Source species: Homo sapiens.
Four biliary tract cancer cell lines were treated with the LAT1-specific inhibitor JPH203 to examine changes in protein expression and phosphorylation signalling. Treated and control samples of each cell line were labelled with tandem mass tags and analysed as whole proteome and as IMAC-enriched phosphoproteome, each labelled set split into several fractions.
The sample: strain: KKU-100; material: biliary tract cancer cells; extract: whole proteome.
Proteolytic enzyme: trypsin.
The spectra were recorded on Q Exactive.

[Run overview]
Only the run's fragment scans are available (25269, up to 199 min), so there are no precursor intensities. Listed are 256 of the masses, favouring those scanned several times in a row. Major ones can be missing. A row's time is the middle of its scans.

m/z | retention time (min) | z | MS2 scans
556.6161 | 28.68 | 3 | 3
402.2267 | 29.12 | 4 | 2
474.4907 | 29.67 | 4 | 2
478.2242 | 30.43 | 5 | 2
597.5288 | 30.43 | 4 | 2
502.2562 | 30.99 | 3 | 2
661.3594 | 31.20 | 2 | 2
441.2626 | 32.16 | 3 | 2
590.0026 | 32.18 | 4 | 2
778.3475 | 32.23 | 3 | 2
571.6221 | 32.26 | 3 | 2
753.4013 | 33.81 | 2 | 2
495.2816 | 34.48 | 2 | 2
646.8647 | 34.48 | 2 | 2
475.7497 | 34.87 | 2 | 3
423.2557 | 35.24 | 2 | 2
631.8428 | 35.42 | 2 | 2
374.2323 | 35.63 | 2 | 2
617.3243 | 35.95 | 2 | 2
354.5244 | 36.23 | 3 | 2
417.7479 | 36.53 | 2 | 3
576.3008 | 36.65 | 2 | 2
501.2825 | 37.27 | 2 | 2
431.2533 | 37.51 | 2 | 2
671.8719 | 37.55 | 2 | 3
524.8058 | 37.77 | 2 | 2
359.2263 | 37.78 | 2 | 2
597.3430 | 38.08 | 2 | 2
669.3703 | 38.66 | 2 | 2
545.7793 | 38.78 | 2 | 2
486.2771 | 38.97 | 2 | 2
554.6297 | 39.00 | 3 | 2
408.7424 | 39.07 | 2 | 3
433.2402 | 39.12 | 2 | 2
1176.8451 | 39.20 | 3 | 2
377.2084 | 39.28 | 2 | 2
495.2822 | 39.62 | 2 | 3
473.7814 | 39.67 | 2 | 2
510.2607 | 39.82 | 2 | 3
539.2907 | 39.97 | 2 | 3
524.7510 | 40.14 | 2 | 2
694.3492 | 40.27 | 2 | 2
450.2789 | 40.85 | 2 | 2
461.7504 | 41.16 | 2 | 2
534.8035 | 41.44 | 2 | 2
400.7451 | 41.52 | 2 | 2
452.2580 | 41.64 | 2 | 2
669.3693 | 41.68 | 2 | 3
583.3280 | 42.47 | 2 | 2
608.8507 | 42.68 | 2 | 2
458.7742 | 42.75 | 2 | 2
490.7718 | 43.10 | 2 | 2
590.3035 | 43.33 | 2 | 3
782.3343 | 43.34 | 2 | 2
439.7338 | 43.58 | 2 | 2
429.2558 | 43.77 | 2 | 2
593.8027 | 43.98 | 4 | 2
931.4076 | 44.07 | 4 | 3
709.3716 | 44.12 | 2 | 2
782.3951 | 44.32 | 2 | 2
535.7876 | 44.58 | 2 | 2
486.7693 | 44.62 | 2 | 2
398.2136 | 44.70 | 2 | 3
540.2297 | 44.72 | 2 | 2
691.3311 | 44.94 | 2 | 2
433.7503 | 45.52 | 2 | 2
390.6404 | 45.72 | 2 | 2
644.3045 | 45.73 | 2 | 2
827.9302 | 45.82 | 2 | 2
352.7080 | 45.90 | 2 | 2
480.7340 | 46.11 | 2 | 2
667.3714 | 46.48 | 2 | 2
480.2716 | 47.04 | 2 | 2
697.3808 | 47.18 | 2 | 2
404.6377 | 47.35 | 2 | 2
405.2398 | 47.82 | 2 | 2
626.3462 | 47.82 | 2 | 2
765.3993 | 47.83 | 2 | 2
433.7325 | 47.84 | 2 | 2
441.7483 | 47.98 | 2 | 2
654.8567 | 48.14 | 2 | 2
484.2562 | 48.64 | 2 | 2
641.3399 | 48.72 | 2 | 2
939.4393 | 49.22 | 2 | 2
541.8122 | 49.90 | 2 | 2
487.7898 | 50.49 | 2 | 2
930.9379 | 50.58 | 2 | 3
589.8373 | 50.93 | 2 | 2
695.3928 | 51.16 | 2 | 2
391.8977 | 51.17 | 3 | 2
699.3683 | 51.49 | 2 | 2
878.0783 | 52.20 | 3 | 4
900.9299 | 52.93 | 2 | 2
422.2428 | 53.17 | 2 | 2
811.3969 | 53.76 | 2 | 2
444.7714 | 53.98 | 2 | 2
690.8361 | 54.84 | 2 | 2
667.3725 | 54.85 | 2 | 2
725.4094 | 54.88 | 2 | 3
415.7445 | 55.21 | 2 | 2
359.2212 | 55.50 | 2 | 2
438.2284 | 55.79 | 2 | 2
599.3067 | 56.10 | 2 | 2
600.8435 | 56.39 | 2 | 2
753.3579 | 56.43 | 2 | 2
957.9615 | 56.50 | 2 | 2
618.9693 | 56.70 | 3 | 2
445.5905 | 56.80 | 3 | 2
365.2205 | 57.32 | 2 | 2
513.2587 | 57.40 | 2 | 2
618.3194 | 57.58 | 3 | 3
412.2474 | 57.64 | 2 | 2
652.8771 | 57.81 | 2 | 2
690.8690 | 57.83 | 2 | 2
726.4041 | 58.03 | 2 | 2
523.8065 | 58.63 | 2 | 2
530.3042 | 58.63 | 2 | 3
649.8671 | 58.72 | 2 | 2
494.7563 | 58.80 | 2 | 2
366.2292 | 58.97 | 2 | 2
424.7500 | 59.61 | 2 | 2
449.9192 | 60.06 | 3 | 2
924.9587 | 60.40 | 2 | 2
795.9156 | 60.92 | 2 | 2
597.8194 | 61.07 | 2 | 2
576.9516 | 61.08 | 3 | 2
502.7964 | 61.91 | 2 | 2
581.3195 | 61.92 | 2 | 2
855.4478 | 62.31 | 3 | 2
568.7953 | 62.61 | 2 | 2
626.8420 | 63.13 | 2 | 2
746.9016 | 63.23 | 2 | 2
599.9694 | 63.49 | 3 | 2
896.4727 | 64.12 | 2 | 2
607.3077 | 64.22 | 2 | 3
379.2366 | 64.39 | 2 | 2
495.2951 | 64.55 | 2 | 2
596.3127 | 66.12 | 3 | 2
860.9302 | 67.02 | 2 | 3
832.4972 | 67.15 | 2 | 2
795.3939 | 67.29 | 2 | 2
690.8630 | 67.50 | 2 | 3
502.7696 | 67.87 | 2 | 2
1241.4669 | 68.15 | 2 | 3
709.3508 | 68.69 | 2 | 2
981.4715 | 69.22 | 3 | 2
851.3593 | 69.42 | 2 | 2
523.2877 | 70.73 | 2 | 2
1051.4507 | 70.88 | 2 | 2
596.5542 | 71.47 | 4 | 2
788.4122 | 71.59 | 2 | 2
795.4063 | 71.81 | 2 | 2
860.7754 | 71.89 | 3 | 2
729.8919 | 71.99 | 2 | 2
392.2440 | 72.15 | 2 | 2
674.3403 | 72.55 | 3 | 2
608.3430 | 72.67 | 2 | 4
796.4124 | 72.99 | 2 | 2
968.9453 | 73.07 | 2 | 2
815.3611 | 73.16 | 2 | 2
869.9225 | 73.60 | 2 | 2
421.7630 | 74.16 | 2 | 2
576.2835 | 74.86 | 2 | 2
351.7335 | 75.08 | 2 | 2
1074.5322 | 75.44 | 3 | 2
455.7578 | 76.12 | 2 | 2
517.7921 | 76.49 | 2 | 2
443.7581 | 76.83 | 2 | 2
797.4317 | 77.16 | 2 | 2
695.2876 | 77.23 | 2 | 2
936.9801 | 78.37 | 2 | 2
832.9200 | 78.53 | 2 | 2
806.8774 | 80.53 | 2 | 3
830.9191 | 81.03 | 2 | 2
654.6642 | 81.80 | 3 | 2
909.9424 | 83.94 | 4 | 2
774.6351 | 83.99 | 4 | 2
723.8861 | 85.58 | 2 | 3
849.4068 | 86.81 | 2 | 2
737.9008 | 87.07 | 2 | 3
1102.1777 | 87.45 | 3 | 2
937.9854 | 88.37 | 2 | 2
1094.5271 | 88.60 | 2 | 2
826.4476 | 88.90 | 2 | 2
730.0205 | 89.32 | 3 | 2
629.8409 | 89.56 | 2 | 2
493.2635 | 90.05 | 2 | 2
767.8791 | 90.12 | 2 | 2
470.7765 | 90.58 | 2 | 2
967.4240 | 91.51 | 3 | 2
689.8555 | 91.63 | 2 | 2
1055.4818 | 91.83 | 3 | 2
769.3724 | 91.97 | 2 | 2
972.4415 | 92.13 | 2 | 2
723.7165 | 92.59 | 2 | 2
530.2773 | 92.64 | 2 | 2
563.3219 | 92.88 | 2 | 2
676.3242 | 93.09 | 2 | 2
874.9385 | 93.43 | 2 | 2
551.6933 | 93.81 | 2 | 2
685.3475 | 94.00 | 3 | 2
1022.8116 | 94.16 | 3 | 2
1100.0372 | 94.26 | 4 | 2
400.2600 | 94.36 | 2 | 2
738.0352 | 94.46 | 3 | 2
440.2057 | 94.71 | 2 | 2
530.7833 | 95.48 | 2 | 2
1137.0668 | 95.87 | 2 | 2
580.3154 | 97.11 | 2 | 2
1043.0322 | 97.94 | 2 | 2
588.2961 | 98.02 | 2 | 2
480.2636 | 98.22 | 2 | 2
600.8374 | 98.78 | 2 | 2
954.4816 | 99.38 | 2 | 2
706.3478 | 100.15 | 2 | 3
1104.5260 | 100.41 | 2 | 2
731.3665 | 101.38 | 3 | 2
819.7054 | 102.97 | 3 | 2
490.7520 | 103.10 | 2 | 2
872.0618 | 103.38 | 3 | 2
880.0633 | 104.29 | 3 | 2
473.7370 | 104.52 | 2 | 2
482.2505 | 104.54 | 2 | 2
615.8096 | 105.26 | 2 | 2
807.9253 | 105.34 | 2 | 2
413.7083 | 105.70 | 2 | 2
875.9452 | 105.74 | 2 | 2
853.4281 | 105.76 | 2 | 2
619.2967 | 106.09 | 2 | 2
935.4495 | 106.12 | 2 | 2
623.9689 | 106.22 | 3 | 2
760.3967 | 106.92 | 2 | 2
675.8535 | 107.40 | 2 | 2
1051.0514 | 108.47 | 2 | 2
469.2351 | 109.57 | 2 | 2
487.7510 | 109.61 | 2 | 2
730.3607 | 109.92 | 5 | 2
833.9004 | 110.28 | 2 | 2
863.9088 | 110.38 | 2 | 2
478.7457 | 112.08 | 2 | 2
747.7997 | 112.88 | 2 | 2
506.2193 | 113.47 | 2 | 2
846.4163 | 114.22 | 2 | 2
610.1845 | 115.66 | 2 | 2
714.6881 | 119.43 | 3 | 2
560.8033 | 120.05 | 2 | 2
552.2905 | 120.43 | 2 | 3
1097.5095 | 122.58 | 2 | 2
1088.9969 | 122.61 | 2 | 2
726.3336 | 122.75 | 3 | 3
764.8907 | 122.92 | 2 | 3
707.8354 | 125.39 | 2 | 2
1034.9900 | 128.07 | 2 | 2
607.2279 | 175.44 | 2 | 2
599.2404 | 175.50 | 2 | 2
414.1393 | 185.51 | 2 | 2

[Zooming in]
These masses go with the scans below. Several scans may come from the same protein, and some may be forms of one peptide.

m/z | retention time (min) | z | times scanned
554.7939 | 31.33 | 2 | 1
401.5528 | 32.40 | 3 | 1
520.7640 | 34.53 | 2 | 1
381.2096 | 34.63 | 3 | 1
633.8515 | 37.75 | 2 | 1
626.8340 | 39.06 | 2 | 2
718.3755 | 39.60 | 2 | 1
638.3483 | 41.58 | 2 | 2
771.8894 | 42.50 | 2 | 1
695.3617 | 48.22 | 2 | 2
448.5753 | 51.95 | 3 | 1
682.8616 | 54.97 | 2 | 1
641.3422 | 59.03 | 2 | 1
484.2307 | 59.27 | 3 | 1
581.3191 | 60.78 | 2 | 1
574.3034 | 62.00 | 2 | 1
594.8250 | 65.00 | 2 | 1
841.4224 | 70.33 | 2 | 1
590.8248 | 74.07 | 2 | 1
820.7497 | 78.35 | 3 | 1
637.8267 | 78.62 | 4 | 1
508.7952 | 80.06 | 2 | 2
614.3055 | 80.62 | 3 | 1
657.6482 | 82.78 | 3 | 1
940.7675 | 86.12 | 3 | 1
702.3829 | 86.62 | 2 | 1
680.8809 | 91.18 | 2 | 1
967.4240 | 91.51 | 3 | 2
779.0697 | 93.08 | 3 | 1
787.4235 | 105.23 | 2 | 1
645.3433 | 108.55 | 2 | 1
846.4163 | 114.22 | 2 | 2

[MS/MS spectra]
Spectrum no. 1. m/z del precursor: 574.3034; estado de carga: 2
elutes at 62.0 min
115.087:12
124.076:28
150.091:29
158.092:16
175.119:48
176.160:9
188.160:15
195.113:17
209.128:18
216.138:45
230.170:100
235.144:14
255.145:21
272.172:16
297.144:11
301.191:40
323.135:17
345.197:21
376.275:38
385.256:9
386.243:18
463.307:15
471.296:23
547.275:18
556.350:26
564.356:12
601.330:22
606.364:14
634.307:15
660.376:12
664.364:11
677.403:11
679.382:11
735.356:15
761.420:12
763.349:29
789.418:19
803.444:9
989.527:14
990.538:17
Hits:
1) (tmt)-MADSEIPR (0.99)
Protein: Symplekin (SYMPK, Q92797)
Assigned peaks:
| m/z | ion |
|---|---|
| 158.092 | y1-NH3 |
| 175.119 | y1 |
| 230.170 | whole tag |
| 255.145 | y2-NH3 |
| 272.172 | y2 |
| 385.256 | y3 |
| 547.275 | b3 |
| 601.330 | y5 |
| 634.307 | b4 |
| 735.356 | a5 |
| 763.349 | b5 |

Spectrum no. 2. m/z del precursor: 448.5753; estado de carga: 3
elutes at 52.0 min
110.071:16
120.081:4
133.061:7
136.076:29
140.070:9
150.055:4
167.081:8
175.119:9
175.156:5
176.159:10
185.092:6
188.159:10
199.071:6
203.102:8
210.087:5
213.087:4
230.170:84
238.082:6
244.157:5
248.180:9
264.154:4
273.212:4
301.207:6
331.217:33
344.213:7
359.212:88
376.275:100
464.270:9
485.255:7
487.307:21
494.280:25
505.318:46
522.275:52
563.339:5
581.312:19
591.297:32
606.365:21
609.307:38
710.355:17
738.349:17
Hits:
1) (tmt)-EYSETEK(tmt) (0.99)
Protein: Multidrug resistance-associated protein 1 (ABCC1, P33527)
Assigned peaks:
| m/z | ion |
|---|---|
| 136.076 | imm(Y) |
| 230.170 | whole tag |
| 244.157 | y2-H2O++ |
| 331.217 | a1 |
| 359.212 | b1 |
| 376.275 | y1 |
| 487.307 | y2-H2O |
| 494.280 | a2 |
| 505.318 | y2 |
| 522.275 | b2 |
| 581.312 | a3 |
| 591.297 | b3-H2O |
| 606.365 | y3 |
| 609.307 | b3 |
| 710.355 | a4 |
| 738.349 | b4 |

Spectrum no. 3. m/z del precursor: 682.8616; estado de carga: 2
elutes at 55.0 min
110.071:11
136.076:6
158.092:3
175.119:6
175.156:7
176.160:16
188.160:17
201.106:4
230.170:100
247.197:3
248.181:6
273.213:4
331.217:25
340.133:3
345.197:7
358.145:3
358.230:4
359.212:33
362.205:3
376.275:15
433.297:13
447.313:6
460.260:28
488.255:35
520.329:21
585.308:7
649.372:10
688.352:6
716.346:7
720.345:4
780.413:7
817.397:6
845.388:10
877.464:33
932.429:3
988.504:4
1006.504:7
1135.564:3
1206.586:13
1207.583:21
Hits:
1) (tmt)-EEPMESGK(tmt) (0.99)
Protein: Anoctamin-10 (ANO10, Q9NW15)
Assigned peaks:
| m/z | ion |
|---|---|
| 230.170 | whole tag |
| 331.217 | a1 |
| 340.133 | EPM-H2O internal |
| 358.145 | EPM internal |
| 359.212 | b1 |
| 376.275 | y1 |
| 433.297 | y2 |
| 460.260 | a2 |
| 488.255 | b2 |
| 520.329 | y3 |
| 585.308 | b3 |
| 649.372 | y4 |
| 688.352 | a4 |
| 716.346 | b4 |
| 780.413 | y5 |
| 817.397 | a5 |
| 845.388 | b5 |
| 877.464 | y6 |
| 932.429 | b6 |
| 988.504 | y7-H2O |
| 1006.504 | y7 |

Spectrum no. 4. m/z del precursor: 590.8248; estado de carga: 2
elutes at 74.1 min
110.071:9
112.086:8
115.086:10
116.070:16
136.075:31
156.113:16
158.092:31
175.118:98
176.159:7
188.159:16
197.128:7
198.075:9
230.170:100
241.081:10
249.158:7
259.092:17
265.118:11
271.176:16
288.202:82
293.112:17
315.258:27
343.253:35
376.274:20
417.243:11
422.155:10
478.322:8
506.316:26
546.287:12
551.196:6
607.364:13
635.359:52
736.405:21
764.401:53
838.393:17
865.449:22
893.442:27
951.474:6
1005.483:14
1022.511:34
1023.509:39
Hits:
1) (tmt)-LYEEEIR (0.80)
2) (tmt)-LYEEELR (0.15)
Protein: Keratin, type II cytoskeletal 8 (KRT8, P05787) (or a close relative)
Assigned peaks under the best match:
| m/z | ion |
|---|---|
| 112.086 | imm(R-NH3) |
| 136.075 | imm(Y) |
| 158.092 | y1-NH3 |
| 175.118 | y1 |
| 230.170 | whole tag |
| 241.081 | EE-H2O internal |
| 259.092 | EE internal |
| 265.118 | YE-CO internal |
| 271.176 | y2-NH3 |
| 288.202 | y2 |
| 293.112 | YE internal |
| 315.258 | a1 |
| 343.253 | b1 |
| 417.243 | y3 |
| 422.155 | YEE internal |
| 478.322 | a2 |
| 506.316 | b2 |
| 546.287 | y4 |
| 551.196 | YEEE internal |
| 607.364 | a3 |
| 635.359 | b3 |
| 736.405 | a4 |
| 764.401 | b4 |
| 838.393 | y6 |
| 865.449 | a5 |
| 893.442 | b5 |

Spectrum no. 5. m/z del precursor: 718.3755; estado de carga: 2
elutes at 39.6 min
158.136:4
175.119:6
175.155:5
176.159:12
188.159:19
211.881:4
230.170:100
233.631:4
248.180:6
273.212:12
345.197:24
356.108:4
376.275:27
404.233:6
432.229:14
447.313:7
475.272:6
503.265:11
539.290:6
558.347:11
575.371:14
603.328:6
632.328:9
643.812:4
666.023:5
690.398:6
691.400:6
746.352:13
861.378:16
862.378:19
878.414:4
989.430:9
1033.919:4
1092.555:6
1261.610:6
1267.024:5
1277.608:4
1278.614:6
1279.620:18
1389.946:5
Hits:
1) (tmt)-DSAQDDQAK(tmt) (0.99)
Protein: Protein flightless-1 homolog (FLII, Q13045)
Assigned peaks:
| m/z | ion |
|---|---|
| 230.170 | whole tag |
| 345.197 | b1 |
| 376.275 | y1 |
| 404.233 | a2 |
| 432.229 | b2 |
| 447.313 | y2 |
| 475.272 | a3 |
| 503.265 | b3 |
| 558.347 | y3-NH3 |
| 575.371 | y3 |
| 690.398 | y4 |
| 746.352 | b5 |
| 861.378 | b6 |
| 989.430 | b7 |

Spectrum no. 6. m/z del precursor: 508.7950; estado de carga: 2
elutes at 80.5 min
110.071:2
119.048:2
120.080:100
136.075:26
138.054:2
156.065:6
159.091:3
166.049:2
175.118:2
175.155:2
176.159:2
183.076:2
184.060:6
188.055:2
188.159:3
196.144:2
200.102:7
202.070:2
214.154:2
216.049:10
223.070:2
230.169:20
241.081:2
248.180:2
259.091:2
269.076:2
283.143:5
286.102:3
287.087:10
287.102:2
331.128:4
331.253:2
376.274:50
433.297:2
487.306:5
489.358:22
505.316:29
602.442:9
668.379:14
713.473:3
Hits: no confident match

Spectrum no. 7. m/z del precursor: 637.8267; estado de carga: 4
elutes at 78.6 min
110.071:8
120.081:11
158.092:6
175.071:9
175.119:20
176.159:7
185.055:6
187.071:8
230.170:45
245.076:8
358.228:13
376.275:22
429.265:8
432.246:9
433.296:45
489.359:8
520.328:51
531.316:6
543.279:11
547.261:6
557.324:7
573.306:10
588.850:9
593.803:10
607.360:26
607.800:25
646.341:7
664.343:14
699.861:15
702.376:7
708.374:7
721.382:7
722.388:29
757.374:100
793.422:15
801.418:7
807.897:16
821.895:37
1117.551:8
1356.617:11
Hits: unknown

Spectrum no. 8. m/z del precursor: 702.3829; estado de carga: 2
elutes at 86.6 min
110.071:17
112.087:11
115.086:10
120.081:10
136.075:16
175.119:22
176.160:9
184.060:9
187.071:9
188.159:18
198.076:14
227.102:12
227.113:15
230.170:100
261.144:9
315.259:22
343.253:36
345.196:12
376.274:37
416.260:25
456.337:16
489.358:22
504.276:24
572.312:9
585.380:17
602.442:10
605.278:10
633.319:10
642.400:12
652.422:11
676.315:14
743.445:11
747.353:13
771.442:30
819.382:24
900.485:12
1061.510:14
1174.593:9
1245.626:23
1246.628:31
Hits:
1) (tmt)-LLEGEESRLE (0.99)
Protein: Keratin, type II cytoskeletal 8 (KRT8, P05787) (or a close relative)
Assigned peaks:
| m/z | ion |
|---|---|
| 112.087 | imm(R-NH3) |
| 230.170 | whole tag |
| 261.144 | y2 |
| 315.259 | a1 |
| 343.253 | b1 |
| 456.337 | b2 |
| 504.276 | y4 |
| 572.312 | b8++ |
| 585.380 | b3 |
| 633.319 | y5 |
| 642.400 | b4 |
| 743.445 | a5 |
| 771.442 | b5 |
| 819.382 | y7 |
| 900.485 | b6 |
| 1061.510 | y9 |

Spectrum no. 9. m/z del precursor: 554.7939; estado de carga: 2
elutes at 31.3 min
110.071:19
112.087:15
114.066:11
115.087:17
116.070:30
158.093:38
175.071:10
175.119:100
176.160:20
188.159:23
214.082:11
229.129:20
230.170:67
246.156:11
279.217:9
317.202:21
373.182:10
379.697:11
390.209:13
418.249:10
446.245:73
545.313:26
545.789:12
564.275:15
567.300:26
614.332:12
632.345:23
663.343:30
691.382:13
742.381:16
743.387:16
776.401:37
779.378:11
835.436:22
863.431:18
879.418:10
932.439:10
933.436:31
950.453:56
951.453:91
Hits:
1) (tmt)-SEVSSGSAR (0.99)
Protein: Adenylate kinase isoenzyme 1 (AK1, P00568)
Assigned peaks:
| m/z | ion |
|---|---|
| 112.087 | imm(R-NH3) |
| 158.093 | y1-NH3 |
| 175.071 | SS internal |
| 175.119 | y1 |
| 229.129 | y2-NH3 |
| 230.170 | whole tag |
| 246.156 | y2 |
| 317.202 | b1 |
| 373.182 | y4-NH3 |
| 390.209 | y4 |
| 418.249 | a2 |
| 446.245 | b2 |
| 545.313 | b3 |
| 545.789 | parent-H2O++ |
| 564.275 | y6 |
| 614.332 | b4-H2O |
| 632.345 | b4 |
| 663.343 | y7 |
| 776.401 | b6 |
| 835.436 | a7 |
| 863.431 | b7 |

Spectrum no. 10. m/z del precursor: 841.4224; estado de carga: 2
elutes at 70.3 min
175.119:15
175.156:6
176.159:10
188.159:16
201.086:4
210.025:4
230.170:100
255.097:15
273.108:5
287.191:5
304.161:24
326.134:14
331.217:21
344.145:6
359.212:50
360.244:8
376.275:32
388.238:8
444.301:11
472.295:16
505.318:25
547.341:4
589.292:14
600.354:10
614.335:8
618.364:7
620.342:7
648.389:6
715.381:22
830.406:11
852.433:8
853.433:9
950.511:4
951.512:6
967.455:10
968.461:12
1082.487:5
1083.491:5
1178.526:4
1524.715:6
Hits:
1) (tmt)-ELQN(deam)DMTDEK(tmt) (0.99)
Protein: Small subunit processome component 20 homolog (UTP20, O75691)
Assigned peaks:
| m/z | ion |
|---|---|
| 230.170 | whole tag |
| 331.217 | a1 |
| 359.212 | b1 |
| 376.275 | y1 |
| 444.301 | a2 |
| 472.295 | b2 |
| 505.318 | y2 |
| 600.354 | b3 |
| 620.342 | y3 |
| 715.381 | b4 |
| 830.406 | b5 |
| 852.433 | y5 |
| 967.455 | y6 |
| 968.461 | y6 iso1 |
| 1082.487 | y7 |
| 1083.491 | y7 iso1 |

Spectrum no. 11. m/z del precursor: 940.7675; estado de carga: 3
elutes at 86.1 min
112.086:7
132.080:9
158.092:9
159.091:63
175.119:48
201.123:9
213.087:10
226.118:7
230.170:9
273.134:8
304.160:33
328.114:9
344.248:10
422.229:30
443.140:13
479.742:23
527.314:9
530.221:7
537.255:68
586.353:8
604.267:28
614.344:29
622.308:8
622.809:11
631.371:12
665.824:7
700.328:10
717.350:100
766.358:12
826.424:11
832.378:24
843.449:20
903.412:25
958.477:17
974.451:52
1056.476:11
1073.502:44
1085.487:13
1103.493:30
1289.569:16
Hits:
1) (tmt)-RSASPDDDLGSSNWEAADLGNEER (0.99)
Protein: Small acidic protein (SMAP, O00193)
Assigned peaks:
| m/z | ion |
|---|---|
| 112.086 | imm(R-NH3) |
| 158.092 | y1-NH3 |
| 159.091 | imm(W) |
| 175.119 | y1 |
| 213.087 | PD internal |
| 230.170 | whole tag |
| 304.160 | y2 |
| 328.114 | PDD internal |
| 422.229 | b6++ |
| 443.140 | PDDD internal |
| 479.742 | b7++ |
| 527.314 | b3-NH3 |
| 530.221 | y4-NH3 |
| 537.255 | b8++ |
| 604.267 | y5 |
| 614.344 | b4-NH3 |
| 622.308 | b10++ |
| 622.809 | b10++ iso1 |
| 631.371 | b4 |
| 665.824 | b11++ |
| 700.328 | y6-NH3 |
| 717.350 | y6 |
| 766.358 | b13++ |
| 826.424 | b6-NH3 |
| 832.378 | y7 |
| 843.449 | b6 |
| 903.412 | y8 |
| 958.477 | b7 |
| 974.451 | y9 |
| 1056.476 | b8-NH3 |
| 1073.502 | b8 |
| 1085.487 | y10-H2O |
| 1103.493 | y10 |
| 1289.569 | y11 |

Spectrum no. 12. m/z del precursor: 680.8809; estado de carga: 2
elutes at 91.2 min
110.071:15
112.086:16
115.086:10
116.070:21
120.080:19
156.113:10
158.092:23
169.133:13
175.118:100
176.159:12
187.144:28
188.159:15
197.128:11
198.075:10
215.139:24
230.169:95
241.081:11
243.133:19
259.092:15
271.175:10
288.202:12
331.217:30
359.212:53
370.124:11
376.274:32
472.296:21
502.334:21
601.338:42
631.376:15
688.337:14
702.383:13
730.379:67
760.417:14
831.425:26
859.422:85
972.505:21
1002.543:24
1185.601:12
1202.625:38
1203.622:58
Hits:
1) (tmt)-ELEEEITLR (0.99)
Protein: Rho-associated protein kinase 2 (ROCK2, O75116)
Assigned peaks:
| m/z | ion |
|---|---|
| 112.086 | imm(R-NH3) |
| 158.092 | y1-NH3 |
| 175.118 | y1 |
| 187.144 | IT-CO internal |
| 197.128 | IT-H2O internal |
| 215.139 | IT internal |
| 230.169 | whole tag |
| 241.081 | EE-H2O internal |
| 243.133 | LE internal |
| 259.092 | EE internal |
| 271.175 | y2-NH3 |
| 288.202 | y2 |
| 331.217 | a1 |
| 359.212 | b1 |
| 472.296 | b2 |
| 502.334 | y4 |
| 601.338 | b3 |
| 631.376 | y5 |
| 702.383 | a4 |
| 730.379 | b4 |
| 760.417 | y6 |
| 831.425 | a5 |
| 859.422 | b5 |
| 972.505 | b6 |
| 1002.543 | y8 |

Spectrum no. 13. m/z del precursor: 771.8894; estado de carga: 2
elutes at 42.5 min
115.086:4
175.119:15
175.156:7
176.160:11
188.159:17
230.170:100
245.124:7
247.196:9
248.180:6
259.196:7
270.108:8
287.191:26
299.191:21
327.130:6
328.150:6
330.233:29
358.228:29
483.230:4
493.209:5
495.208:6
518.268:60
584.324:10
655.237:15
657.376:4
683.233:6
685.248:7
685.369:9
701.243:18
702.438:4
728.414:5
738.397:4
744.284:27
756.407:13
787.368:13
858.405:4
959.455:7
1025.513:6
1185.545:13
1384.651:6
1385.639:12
Hits:
1) (tmt)-GAPETAPGDGAGASR (0.99)
Protein: Rho-associated protein kinase 2 (ROCK2, O75116)
Assigned peaks:
| m/z | ion |
|---|---|
| 175.119 | y1 |
| 230.170 | whole tag |
| 245.124 | y2-NH3 |
| 259.196 | a1 |
| 270.108 | PGD internal |
| 287.191 | b1 |
| 327.130 | PGDG internal |
| 328.150 | PET internal |
| 330.233 | a2 |
| 358.228 | b2 |
| 518.268 | y6 |
| 584.324 | b4 |
| 657.376 | a5 |
| 685.369 | b5 |
| 728.414 | a6 |
| 738.397 | b6-H2O |
| 756.407 | b6 |
| 787.368 | y9 |
| 858.405 | y10 |
| 959.455 | y11 |
| 1025.513 | b9 |
| 1185.545 | y13 |

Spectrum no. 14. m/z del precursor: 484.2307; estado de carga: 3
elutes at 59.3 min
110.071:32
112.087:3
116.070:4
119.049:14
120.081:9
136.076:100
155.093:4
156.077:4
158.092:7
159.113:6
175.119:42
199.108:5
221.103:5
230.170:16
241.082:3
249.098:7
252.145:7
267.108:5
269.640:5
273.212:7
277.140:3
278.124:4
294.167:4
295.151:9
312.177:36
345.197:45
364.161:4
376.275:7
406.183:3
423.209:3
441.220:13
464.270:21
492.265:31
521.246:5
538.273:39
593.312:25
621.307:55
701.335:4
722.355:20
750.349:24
Hits:
1) (tmt)-DFEEYPEHR (0.99)
Protein: Exportin-1 (XPO1, O14980)
Assigned peaks:
| m/z | ion |
|---|---|
| 110.071 | imm(H) |
| 112.087 | imm(R-NH3) |
| 120.081 | imm(F) |
| 136.076 | imm(Y) |
| 158.092 | y1-NH3 |
| 175.119 | y1 |
| 230.170 | whole tag |
| 249.098 | EH-H2O internal |
| 267.108 | EH internal |
| 269.640 | y4++ |
| 294.167 | y2-H2O |
| 295.151 | y2-NH3 |
| 312.177 | y2 |
| 345.197 | b1 |
| 364.161 | PEH internal |
| 423.209 | y3-H2O |
| 441.220 | y3 |
| 464.270 | a2 |
| 492.265 | b2 |
| 521.246 | y4-NH3 |
| 538.273 | y4 |
| 593.312 | a3 |
| 621.307 | b3 |
| 701.335 | y5 |
| 722.355 | a4 |
| 750.349 | b4 |

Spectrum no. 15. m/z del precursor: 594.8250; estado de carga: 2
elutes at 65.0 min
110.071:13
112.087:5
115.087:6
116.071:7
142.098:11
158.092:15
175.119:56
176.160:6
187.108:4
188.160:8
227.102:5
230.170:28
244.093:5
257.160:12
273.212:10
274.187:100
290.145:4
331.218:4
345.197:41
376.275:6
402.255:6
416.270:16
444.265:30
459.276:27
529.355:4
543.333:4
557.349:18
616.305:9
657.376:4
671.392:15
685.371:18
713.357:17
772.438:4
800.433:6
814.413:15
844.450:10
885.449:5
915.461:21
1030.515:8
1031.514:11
Hits:
1) (tmt)-DVLNEDVR (0.99)
Protein: Rho-associated protein kinase 2 (ROCK2, O75116)
Assigned peaks:
| m/z | ion |
|---|---|
| 112.087 | imm(R-NH3) |
| 158.092 | y1-NH3 |
| 175.119 | y1 |
| 230.170 | whole tag |
| 244.093 | NE internal |
| 257.160 | y2-NH3 |
| 274.187 | y2 |
| 345.197 | b1 |
| 416.270 | a2 |
| 444.265 | b2 |
| 529.355 | a3 |
| 557.349 | b3 |
| 671.392 | b4 |
| 772.438 | a5 |
| 800.433 | b5 |
| 844.450 | y7 |
| 915.461 | b6 |

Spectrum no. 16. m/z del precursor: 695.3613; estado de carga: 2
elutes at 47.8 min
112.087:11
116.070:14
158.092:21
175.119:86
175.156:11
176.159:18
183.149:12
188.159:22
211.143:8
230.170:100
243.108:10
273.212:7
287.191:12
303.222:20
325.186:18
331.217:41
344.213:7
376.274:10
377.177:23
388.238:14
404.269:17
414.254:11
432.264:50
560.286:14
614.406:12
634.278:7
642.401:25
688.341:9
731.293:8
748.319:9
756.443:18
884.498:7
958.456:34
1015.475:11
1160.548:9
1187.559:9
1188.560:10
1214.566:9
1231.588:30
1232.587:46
Hits:
1) (tmt)-TTPLNQESDR (0.99)
Protein: Exportin-7 (XPO7, Q9UIA9)
Assigned peaks:
| m/z | ion |
|---|---|
| 112.087 | imm(R-NH3) |
| 158.092 | y1-NH3 |
| 175.119 | y1 |
| 183.149 | PL-CO internal |
| 211.143 | PL internal |
| 230.170 | whole tag |
| 243.108 | NQ internal |
| 303.222 | a1 |
| 325.186 | PLN internal |
| 331.217 | b1 |
| 377.177 | y3 |
| 404.269 | a2 |
| 414.254 | b2-H2O |
| 432.264 | b2 |
| 614.406 | a4 |
| 634.278 | y5 |
| 642.401 | b4 |
| 731.293 | y6-NH3 |
| 748.319 | y6 |
| 756.443 | b5 |
| 884.498 | b6 |
| 958.456 | y8 |

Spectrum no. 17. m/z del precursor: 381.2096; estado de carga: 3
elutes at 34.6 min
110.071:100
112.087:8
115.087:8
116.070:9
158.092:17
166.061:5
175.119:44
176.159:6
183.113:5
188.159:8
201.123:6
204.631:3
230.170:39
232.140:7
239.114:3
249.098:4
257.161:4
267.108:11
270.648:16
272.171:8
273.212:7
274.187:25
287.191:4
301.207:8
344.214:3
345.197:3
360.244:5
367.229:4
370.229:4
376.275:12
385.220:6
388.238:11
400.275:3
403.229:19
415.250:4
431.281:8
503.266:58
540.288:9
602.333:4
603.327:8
Hits:
1) (tmt)-ASDVHEVR (0.99)
Protein: Pyruvate kinase PKM (PKM, P14618)
Assigned peaks:
| m/z | ion |
|---|---|
| 110.071 | imm(H) |
| 112.087 | imm(R-NH3) |
| 158.092 | y1-NH3 |
| 175.119 | y1 |
| 230.170 | whole tag |
| 239.114 | HE-CO internal |
| 249.098 | HE-H2O internal |
| 257.161 | y2-NH3 |
| 267.108 | HE internal |
| 270.648 | y4++ |
| 273.212 | a1 |
| 274.187 | y2 |
| 301.207 | b1 |
| 360.244 | a2 |
| 370.229 | b2-H2O |
| 385.220 | y3-H2O |
| 388.238 | b2 |
| 403.229 | y3 |
| 503.266 | b3 |
| 540.288 | y4 |
| 602.333 | b4 |

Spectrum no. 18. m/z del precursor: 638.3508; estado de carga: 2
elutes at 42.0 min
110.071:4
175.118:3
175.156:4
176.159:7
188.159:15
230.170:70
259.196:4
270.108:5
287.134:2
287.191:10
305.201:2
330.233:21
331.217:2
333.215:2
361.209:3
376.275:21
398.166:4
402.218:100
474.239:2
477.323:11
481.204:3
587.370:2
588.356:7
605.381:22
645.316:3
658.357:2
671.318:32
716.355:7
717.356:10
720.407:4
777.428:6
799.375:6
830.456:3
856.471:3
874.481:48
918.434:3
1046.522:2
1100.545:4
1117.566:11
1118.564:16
Hits:
1) (tmt)-GDPGDQTK(tmt) (0.99)
Protein: Constitutive coactivator of PPAR-gamma-like protein 1 (FAM120A, Q9NZB2)
Assigned peaks:
| m/z | ion |
|---|---|
| 230.170 | whole tag |
| 259.196 | a1 |
| 270.108 | DPG internal |
| 287.191 | b1 |
| 376.275 | y1 |
| 398.166 | PGDQ internal |
| 402.218 | b2 |
| 477.323 | y2 |
| 587.370 | y3-H2O |
| 588.356 | y3-NH3 |
| 605.381 | y3 |
| 671.318 | b5 |
| 720.407 | y4 |
| 777.428 | y5 |
| 799.375 | b6 |
| 856.471 | y6-H2O |
| 874.481 | y6 |

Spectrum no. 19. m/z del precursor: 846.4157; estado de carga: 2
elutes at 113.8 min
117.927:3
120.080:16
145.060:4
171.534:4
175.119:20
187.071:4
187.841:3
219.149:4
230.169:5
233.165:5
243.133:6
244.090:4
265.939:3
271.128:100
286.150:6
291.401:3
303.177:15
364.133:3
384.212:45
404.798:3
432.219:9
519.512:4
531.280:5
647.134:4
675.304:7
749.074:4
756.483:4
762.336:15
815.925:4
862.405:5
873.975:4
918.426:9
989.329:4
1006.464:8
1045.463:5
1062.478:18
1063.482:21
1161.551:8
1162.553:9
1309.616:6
Hits: no peptide assigned

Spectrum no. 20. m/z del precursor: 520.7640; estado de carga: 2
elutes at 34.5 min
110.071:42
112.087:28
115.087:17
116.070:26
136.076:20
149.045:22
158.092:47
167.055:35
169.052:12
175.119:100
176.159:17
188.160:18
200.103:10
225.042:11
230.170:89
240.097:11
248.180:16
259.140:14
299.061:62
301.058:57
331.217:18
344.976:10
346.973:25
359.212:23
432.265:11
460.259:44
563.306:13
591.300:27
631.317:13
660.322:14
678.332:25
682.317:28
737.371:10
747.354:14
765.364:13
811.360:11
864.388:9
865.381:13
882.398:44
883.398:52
Hits:
1) (tmt)-ETMSSTR (0.99)
Protein: Receptor-type tyrosine-protein phosphatase mu (PTPRM, P28827)
Assigned peaks:
| m/z | ion |
|---|---|
| 112.087 | imm(R-NH3) |
| 158.092 | y1-NH3 |
| 175.119 | y1 |
| 230.170 | whole tag |
| 259.140 | y2-NH3 |
| 331.217 | a1 |
| 359.212 | b1 |
| 432.265 | a2 |
| 460.259 | b2 |
| 563.306 | a3 |
| 591.300 | b3 |
| 660.322 | b4-H2O |
| 678.332 | b4 |
| 682.317 | y6 |
| 737.371 | a5 |
| 747.354 | b5-H2O |
| 765.364 | b5 |

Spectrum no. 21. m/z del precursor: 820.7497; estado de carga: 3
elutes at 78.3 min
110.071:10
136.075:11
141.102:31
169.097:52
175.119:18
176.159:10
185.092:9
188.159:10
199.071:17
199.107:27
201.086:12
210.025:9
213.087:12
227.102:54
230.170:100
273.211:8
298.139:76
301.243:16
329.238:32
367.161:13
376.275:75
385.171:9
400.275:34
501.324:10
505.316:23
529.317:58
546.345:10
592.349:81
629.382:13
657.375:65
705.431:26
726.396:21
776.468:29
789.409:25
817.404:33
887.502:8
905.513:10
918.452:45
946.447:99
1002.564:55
Hits:
1) (tmt)-VAEQC(cam)EPAESQPEALSEK(tmt) (0.99)
Protein: TATA element modulatory factor (TMF1, P82094)
Assigned peaks:
| m/z | ion |
|---|---|
| 141.102 | PA-CO internal |
| 169.097 | PA internal |
| 199.107 | EP-CO internal |
| 201.086 | AE internal |
| 227.102 | EP internal |
| 230.170 | whole tag |
| 298.139 | EPA internal |
| 301.243 | a1 |
| 329.238 | b1 |
| 376.275 | y1 |
| 385.171 | PAES internal |
| 400.275 | b2 |
| 501.324 | a3 |
| 505.316 | y2 |
| 529.317 | b3 |
| 592.349 | y3 |
| 629.382 | a4 |
| 657.375 | b4 |
| 705.431 | y4 |
| 776.468 | y5 |
| 789.409 | a5 |
| 817.404 | b5 |
| 887.502 | y6-H2O |
| 905.513 | y6 |
| 918.452 | a6 |
| 946.447 | b6 |
| 1002.564 | y7 |

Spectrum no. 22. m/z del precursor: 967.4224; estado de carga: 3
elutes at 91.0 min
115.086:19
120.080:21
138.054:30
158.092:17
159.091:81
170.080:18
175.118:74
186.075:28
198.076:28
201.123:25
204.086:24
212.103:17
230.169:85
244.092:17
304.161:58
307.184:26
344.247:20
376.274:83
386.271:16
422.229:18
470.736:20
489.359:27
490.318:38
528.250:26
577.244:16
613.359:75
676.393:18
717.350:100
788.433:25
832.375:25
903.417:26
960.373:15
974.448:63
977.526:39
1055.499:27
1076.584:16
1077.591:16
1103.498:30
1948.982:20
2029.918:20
Against scan 11, this peptide measures about 79.96 Da heavier. Shared peaks include scan 11's y1, y2, y6, y7, y8, y9 and y10. Moved by the same mass, divided by the ion's charge: scan 11's b8++ to 577.244.
Hits:
1) (tmt)-RSAS(ph)PDDDLGSSNWEAADLGNEER (0.80)
2) (tmt)-RS(ph)ASPDDDLGSSNWEAADLGNEER (0.10)
Protein: Small acidic protein (SMAP, O00193)
Assigned peaks under the best match:
| m/z | ion |
|---|---|
| 158.092 | y1-NH3 |
| 159.091 | imm(W) |
| 175.118 | y1 |
| 230.169 | whole tag |
| 244.092 | NE internal |
| 304.161 | y2 |
| 307.184 | b4-H3PO4++ |
| 386.271 | b1 |
| 470.736 | b7-H3PO4++ |
| 528.250 | b8-H3PO4++ |
| 577.244 | b8++ |
| 613.359 | b4-H3PO4 |
| 717.350 | y6 |
| 832.375 | y7 |
| 903.417 | y8 |
| 974.448 | y9 |
| 1055.499 | b8-H3PO4 |
| 1103.498 | y10 |

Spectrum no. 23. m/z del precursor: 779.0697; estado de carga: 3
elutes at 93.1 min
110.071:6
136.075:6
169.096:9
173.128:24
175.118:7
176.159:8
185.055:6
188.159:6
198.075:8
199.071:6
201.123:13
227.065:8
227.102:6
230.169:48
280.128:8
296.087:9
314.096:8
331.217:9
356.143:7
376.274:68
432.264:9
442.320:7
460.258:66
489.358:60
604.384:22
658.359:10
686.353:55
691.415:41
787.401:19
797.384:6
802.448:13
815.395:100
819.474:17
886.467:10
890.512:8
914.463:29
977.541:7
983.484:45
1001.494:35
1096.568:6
Hits:
1) (tmt)-TEPEEVSIEDSAQSDLK(tmt) (0.99)
Protein: Gamma-interferon-inducible protein 16 (IFI16, Q16666)
Assigned peaks:
| m/z | ion |
|---|---|
| 173.128 | SI-CO internal |
| 201.123 | SI internal |
| 227.102 | EP internal |
| 230.169 | whole tag |
| 331.217 | b1 |
| 356.143 | EPE internal |
| 376.274 | y1 |
| 432.264 | a2 |
| 460.258 | b2 |
| 489.358 | y2 |
| 604.384 | y3 |
| 658.359 | a4 |
| 686.353 | b4 |
| 691.415 | y4 |
| 787.401 | a5 |
| 797.384 | b5-H2O |
| 802.448 | y5-NH3 |
| 815.395 | b5 |
| 819.474 | y5 |
| 886.467 | a6 |
| 890.512 | y6 |
| 914.463 | b6 |
| 977.541 | y7 |
| 983.484 | b7-H2O |
| 1001.494 | b7 |
| 1096.568 | b8-H2O |

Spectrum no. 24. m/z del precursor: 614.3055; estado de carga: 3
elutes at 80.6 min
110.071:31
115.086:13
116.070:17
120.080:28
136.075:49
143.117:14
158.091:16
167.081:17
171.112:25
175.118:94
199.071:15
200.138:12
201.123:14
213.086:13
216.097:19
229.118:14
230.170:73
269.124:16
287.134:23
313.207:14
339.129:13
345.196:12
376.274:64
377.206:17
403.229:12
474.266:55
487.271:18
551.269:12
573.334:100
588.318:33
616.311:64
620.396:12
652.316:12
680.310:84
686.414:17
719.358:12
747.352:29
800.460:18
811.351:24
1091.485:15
Hits:
1) (tmt)-M(ox)SSEMETNIVAVER (0.99)
Protein: Multidrug resistance-associated protein 1 (ABCC1, P33527)
Assigned peaks:
| m/z | ion |
|---|---|
| 143.117 | VA-CO internal |
| 158.091 | y1-NH3 |
| 171.112 | VA internal |
| 175.118 | y1 |
| 201.123 | VE-CO internal |
| 216.097 | TN internal |
| 229.118 | VE internal |
| 230.170 | whole tag |
| 287.134 | y2-NH3 |
| 377.206 | b1 |
| 403.229 | y3 |
| 474.266 | y4 |
| 487.271 | b3-CH4SO |
| 551.269 | b3 |
| 573.334 | y5 |
| 616.311 | b4-CH4SO |
| 652.316 | a4 |
| 680.310 | b4 |
| 686.414 | y6 |
| 747.352 | b5-CH4SO |
| 800.460 | y7 |
| 811.351 | b5 |
| 1091.485 | b8-CH4SO |

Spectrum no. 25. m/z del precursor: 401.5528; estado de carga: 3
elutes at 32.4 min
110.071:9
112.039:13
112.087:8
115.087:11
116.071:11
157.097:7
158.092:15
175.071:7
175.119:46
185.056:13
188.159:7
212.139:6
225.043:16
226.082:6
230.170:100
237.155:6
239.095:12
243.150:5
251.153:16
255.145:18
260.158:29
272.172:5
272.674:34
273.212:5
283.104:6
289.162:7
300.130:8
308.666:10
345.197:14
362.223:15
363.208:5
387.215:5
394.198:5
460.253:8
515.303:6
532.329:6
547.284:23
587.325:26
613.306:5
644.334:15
Hits: none found

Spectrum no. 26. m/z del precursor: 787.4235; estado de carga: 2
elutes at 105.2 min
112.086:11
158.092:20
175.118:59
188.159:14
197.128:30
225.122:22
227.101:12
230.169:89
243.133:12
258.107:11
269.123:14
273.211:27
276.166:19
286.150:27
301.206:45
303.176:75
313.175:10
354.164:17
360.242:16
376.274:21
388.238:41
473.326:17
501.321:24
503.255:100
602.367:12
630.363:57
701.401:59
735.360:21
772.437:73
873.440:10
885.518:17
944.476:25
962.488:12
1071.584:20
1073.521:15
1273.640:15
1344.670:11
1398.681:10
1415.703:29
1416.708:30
Hits:
1) (tmt)-ASLEAAIADAEQR (0.99)
Protein: Keratin, type II cytoskeletal 8 (KRT8, P05787) (or a close relative)
Assigned peaks:
| m/z | ion |
|---|---|
| 112.086 | imm(R-NH3) |
| 158.092 | y1-NH3 |
| 175.118 | y1 |
| 225.122 | LE-H2O internal |
| 230.169 | whole tag |
| 243.133 | LE internal |
| 258.107 | EQ internal |
| 273.211 | a1 |
| 286.150 | y2-NH3 |
| 301.206 | b1 |
| 303.176 | y2 |
| 360.242 | a2 |
| 388.238 | b2 |
| 473.326 | a3 |
| 501.321 | b3 |
| 503.255 | y4 |
| 602.367 | a4 |
| 630.363 | b4 |
| 701.401 | b5 |
| 772.437 | b6 |
| 873.440 | y8 |
| 885.518 | b7 |
| 944.476 | y9 |
| 1071.584 | b9 |
| 1073.521 | y10 |
| 1273.640 | y12 |

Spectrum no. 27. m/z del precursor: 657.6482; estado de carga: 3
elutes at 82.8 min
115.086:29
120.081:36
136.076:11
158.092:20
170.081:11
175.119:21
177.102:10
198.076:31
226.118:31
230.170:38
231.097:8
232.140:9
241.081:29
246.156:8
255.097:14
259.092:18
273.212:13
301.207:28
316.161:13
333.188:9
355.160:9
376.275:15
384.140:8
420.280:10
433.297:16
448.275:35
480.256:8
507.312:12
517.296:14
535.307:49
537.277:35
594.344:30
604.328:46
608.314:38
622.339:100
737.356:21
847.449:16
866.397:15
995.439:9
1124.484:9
Hits:
1) (tmt)-AFSSPQEEEEAGFTGR (0.99)
Protein: Elongin-A (ELOA, Q14241)
Assigned peaks:
| m/z | ion |
|---|---|
| 120.081 | imm(F) |
| 158.092 | y1-NH3 |
| 175.119 | y1 |
| 226.118 | PQ internal |
| 230.170 | whole tag |
| 231.097 | EE-CO internal |
| 232.140 | y2 |
| 241.081 | EE-H2O internal |
| 259.092 | EE internal |
| 273.212 | a1 |
| 301.207 | b1 |
| 316.161 | y3-NH3 |
| 333.188 | y3 |
| 355.160 | PQE internal |
| 420.280 | a2 |
| 448.275 | b2 |
| 480.256 | y4 |
| 507.312 | a3 |
| 517.296 | b3-H2O |
| 535.307 | b3 |
| 537.277 | y5 |
| 594.344 | a4 |
| 604.328 | b4-H2O |
| 608.314 | y6 |
| 622.339 | b4 |
| 737.356 | y7 |
| 847.449 | b6 |
| 866.397 | y8 |
| 995.439 | y9 |
| 1124.484 | y10 |

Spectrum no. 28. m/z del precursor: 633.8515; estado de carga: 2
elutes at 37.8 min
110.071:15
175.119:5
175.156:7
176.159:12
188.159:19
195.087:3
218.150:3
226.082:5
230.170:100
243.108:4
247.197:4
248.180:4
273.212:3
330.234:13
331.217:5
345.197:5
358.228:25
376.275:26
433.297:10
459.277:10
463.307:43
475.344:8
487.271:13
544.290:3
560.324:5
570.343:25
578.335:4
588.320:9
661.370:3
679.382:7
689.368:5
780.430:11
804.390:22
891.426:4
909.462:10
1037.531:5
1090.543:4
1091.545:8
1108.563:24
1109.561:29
Hits:
1) (tmt)-QETTDSK(tmt) (0.99)
Protein: TATA element modulatory factor (TMF1, P82094)
Assigned peaks:
| m/z | ion |
|---|---|
| 230.170 | whole tag |
| 330.234 | a1 |
| 358.228 | b1 |
| 376.275 | y1 |
| 459.277 | a2 |
| 463.307 | y2 |
| 487.271 | b2 |
| 560.324 | a3 |
| 578.335 | y3 |
| 588.320 | b3 |
| 661.370 | y4-H2O |
| 679.382 | y4 |
| 689.368 | b4 |
| 780.430 | y5 |
| 804.390 | b5 |
| 891.426 | b6 |

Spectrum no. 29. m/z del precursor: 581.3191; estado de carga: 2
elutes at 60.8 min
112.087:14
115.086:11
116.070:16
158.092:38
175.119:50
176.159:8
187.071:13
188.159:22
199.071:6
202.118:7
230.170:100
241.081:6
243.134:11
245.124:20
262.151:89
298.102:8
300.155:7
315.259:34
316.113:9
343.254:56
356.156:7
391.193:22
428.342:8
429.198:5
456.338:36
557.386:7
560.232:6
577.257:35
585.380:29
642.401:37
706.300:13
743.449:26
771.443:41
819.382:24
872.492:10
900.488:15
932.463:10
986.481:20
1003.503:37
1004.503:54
Relative to scan 8, this peptide measures about 242.13 Da lighter. Recurring here: scan 8's b1, b2, b3, b4, b5 and b6. Shifted by that mass: that scan's y4 to 262.151 (y2 here), y5 to 391.193 (y3 here), y7 to 577.257 (y5 here), y9 to 819.382 (y7 here).
Hits:
1) (tmt)-LLEGEESR (0.99)
Protein: Keratin, type II cytoskeletal 8 (KRT8, P05787) (or a close relative)
Assigned peaks:
| m/z | ion |
|---|---|
| 112.087 | imm(R-NH3) |
| 158.092 | y1-NH3 |
| 175.119 | y1 |
| 187.071 | EG internal |
| 230.170 | whole tag |
| 243.134 | LE internal |
| 245.124 | y2-NH3 |
| 262.151 | y2 |
| 298.102 | EGE-H2O internal |
| 300.155 | LEG internal |
| 315.259 | a1 |
| 316.113 | EGE internal |
| 343.254 | b1 |
| 391.193 | y3 |
| 428.342 | a2 |
| 429.198 | LEGE internal |
| 456.338 | b2 |
| 557.386 | a3 |
| 560.232 | y5-NH3 |
| 577.257 | y5 |
| 585.380 | b3 |
| 642.401 | b4 |
| 706.300 | y6 |
| 743.449 | a5 |
| 771.443 | b5 |
| 819.382 | y7 |
| 872.492 | a6 |
| 900.488 | b6 |

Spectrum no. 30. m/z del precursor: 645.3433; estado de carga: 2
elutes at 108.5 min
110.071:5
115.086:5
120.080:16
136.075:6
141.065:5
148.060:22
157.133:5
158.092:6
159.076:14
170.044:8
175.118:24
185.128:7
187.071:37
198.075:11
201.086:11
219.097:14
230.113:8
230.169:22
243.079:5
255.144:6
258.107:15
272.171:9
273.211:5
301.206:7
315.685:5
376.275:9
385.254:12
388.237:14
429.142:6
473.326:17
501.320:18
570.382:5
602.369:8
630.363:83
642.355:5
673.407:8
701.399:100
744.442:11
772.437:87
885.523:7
Compared with scan 26, the neutral mass is about 284.16 Da lighter. The peaks in common include scan 26's b1, b2, b3, b4, b5, b6 and b7. Shifted by that mass: scan 26's y4 to 219.097 (y2 here).
Hits:
1) (tmt)-ASLEAAIADAE (0.99)
Protein: Keratin, type II cytoskeletal 8 (KRT8, P05787) (or a close relative)
Assigned peaks:
| m/z | ion |
|---|---|
| 148.060 | y1 |
| 157.133 | AI-CO internal |
| 159.076 | AD-CO internal |
| 185.128 | AI internal |
| 187.071 | AD internal |
| 201.086 | y2-H2O |
| 219.097 | y2 |
| 230.169 | whole tag |
| 258.107 | ADA internal |
| 273.211 | a1 |
| 301.206 | b1 |
| 388.237 | b2 |
| 473.326 | a3 |
| 501.320 | b3 |
| 602.369 | a4 |
| 630.363 | b4 |
| 673.407 | a5 |
| 701.399 | b5 |
| 744.442 | a6 |
| 772.437 | b6 |
| 885.523 | b7 |

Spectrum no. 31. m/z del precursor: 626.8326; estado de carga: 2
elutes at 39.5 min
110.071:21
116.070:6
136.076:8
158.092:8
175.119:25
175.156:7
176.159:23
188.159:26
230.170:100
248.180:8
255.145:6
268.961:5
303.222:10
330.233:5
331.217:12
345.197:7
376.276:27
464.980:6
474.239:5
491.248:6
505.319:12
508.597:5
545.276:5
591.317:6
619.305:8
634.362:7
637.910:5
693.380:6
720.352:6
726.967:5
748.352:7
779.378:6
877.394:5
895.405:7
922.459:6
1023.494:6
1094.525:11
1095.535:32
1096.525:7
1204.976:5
Hits: no confident match

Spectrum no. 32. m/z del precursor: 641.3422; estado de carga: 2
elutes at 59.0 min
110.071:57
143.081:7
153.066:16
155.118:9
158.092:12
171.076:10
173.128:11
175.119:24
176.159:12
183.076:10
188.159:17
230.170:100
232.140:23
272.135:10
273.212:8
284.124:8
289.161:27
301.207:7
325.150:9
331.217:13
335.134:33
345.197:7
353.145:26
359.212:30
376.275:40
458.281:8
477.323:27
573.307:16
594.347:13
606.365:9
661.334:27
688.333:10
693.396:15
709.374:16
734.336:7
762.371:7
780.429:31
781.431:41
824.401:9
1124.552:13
Hits:
1) (tmt)-EVN(deam)DSMK(tmt) (0.99)
Protein: Exportin-7 (XPO7, Q9UIA9)
Assigned peaks:
| m/z | ion |
|---|---|
| 230.170 | whole tag |
| 331.217 | a1 |
| 359.212 | b1 |
| 376.275 | y1 |
| 458.281 | b2 |
| 573.307 | b3 |
| 594.347 | y3 |
| 688.333 | b4 |
| 709.374 | y4 |
| 824.401 | y5 |

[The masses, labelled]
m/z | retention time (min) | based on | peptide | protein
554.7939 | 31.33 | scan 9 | (tmt)-SEVSSGSAR | AK1
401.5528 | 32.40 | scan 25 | unknown | -
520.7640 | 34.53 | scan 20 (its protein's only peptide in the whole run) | (tmt)-ETMSSTR | PTPRM (rests on one peptide)
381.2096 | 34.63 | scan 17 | (tmt)-ASDVHEVR | PKM
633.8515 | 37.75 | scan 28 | (tmt)-QETTDSK(tmt) | TMF1
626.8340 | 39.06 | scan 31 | unknown | -
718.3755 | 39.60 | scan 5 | (tmt)-DSAQDDQAK(tmt) | FLII
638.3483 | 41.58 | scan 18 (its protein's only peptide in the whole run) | (tmt)-GDPGDQTK(tmt) | FAM120A (rests on one peptide)
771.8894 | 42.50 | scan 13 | (tmt)-GAPETAPGDGAGASR | ROCK2
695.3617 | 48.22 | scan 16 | (tmt)-TTPLNQESDR | XPO7
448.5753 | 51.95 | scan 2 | (tmt)-EYSETEK(tmt) | ABCC1
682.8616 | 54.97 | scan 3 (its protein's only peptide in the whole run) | (tmt)-EEPMESGK(tmt) | ANO10 (rests on one peptide)
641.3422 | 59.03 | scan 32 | (tmt)-EVN(deam)DSMK(tmt) | XPO7
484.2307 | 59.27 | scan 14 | (tmt)-DFEEYPEHR | XPO1
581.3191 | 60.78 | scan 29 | (tmt)-LLEGEESR | KRT8 (or a close relative)
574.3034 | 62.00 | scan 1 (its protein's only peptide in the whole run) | (tmt)-MADSEIPR | SYMPK (rests on one peptide)
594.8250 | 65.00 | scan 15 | (tmt)-DVLNEDVR | ROCK2
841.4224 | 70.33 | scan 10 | (tmt)-ELQN(deam)DMTDEK(tmt) | UTP20
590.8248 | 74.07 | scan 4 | (tmt)-LYEEEIR (I or L uncertain) | KRT8 (or a close relative)
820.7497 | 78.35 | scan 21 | (tmt)-VAEQC(cam)EPAESQPEALSEK(tmt) | TMF1
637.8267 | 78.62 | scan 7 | unknown | -
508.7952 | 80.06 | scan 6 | unknown | -
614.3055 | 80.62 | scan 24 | (tmt)-M(ox)SSEMETNIVAVER | ABCC1
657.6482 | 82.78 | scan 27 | (tmt)-AFSSPQEEEEAGFTGR | ELOA
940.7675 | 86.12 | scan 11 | (tmt)-RSASPDDDLGSSNWEAADLGNEER | SMAP
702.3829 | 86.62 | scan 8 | (tmt)-LLEGEESRLE | KRT8 (or a close relative)
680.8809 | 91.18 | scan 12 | (tmt)-ELEEEITLR | ROCK2
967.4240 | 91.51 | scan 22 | (tmt)-RSAS(ph)PDDDLGSSNWEAADLGNEER (site uncertain) | SMAP
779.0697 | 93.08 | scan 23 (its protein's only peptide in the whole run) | (tmt)-TEPEEVSIEDSAQSDLK(tmt) | IFI16 (rests on one peptide)
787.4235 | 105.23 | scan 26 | (tmt)-ASLEAAIADAEQR | KRT8 (or a close relative)
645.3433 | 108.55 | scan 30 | (tmt)-ASLEAAIADAE | KRT8 (or a close relative)
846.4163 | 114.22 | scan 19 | unknown | -

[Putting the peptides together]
- Scans 2 and 24: 2 peptides of Multidrug resistance-associated protein 1 (ABCC1, P33527). These scans cover residues 1250-1263 and 1266-1272 of its 1531 residues.
- Scans 4, 8, 26, 29 and 30: 5 peptides of Keratin, type II cytoskeletal 8 (KRT8, P05787). These scans cover residues 227-233, 329-341 and 394-403 of its 483 residues. 2 of the peptides could also come from a close relative.
- Scans 12, 13 and 15: 3 peptides of Rho-associated protein kinase 2 (ROCK2, O75116). These scans cover residues 12-26, 483-491 and 783-790 of its 1388 residues.
- Scans 16 and 32: 2 peptides of Exportin-7 (XPO7, Q9UIA9). These scans cover residues 958-967 and 1068-1074 of its 1087 residues.
- Scans 21 and 28: 2 peptides of TATA element modulatory factor (TMF1, P82094). These scans cover residues 277-283 and 427-444 of its 1093 residues.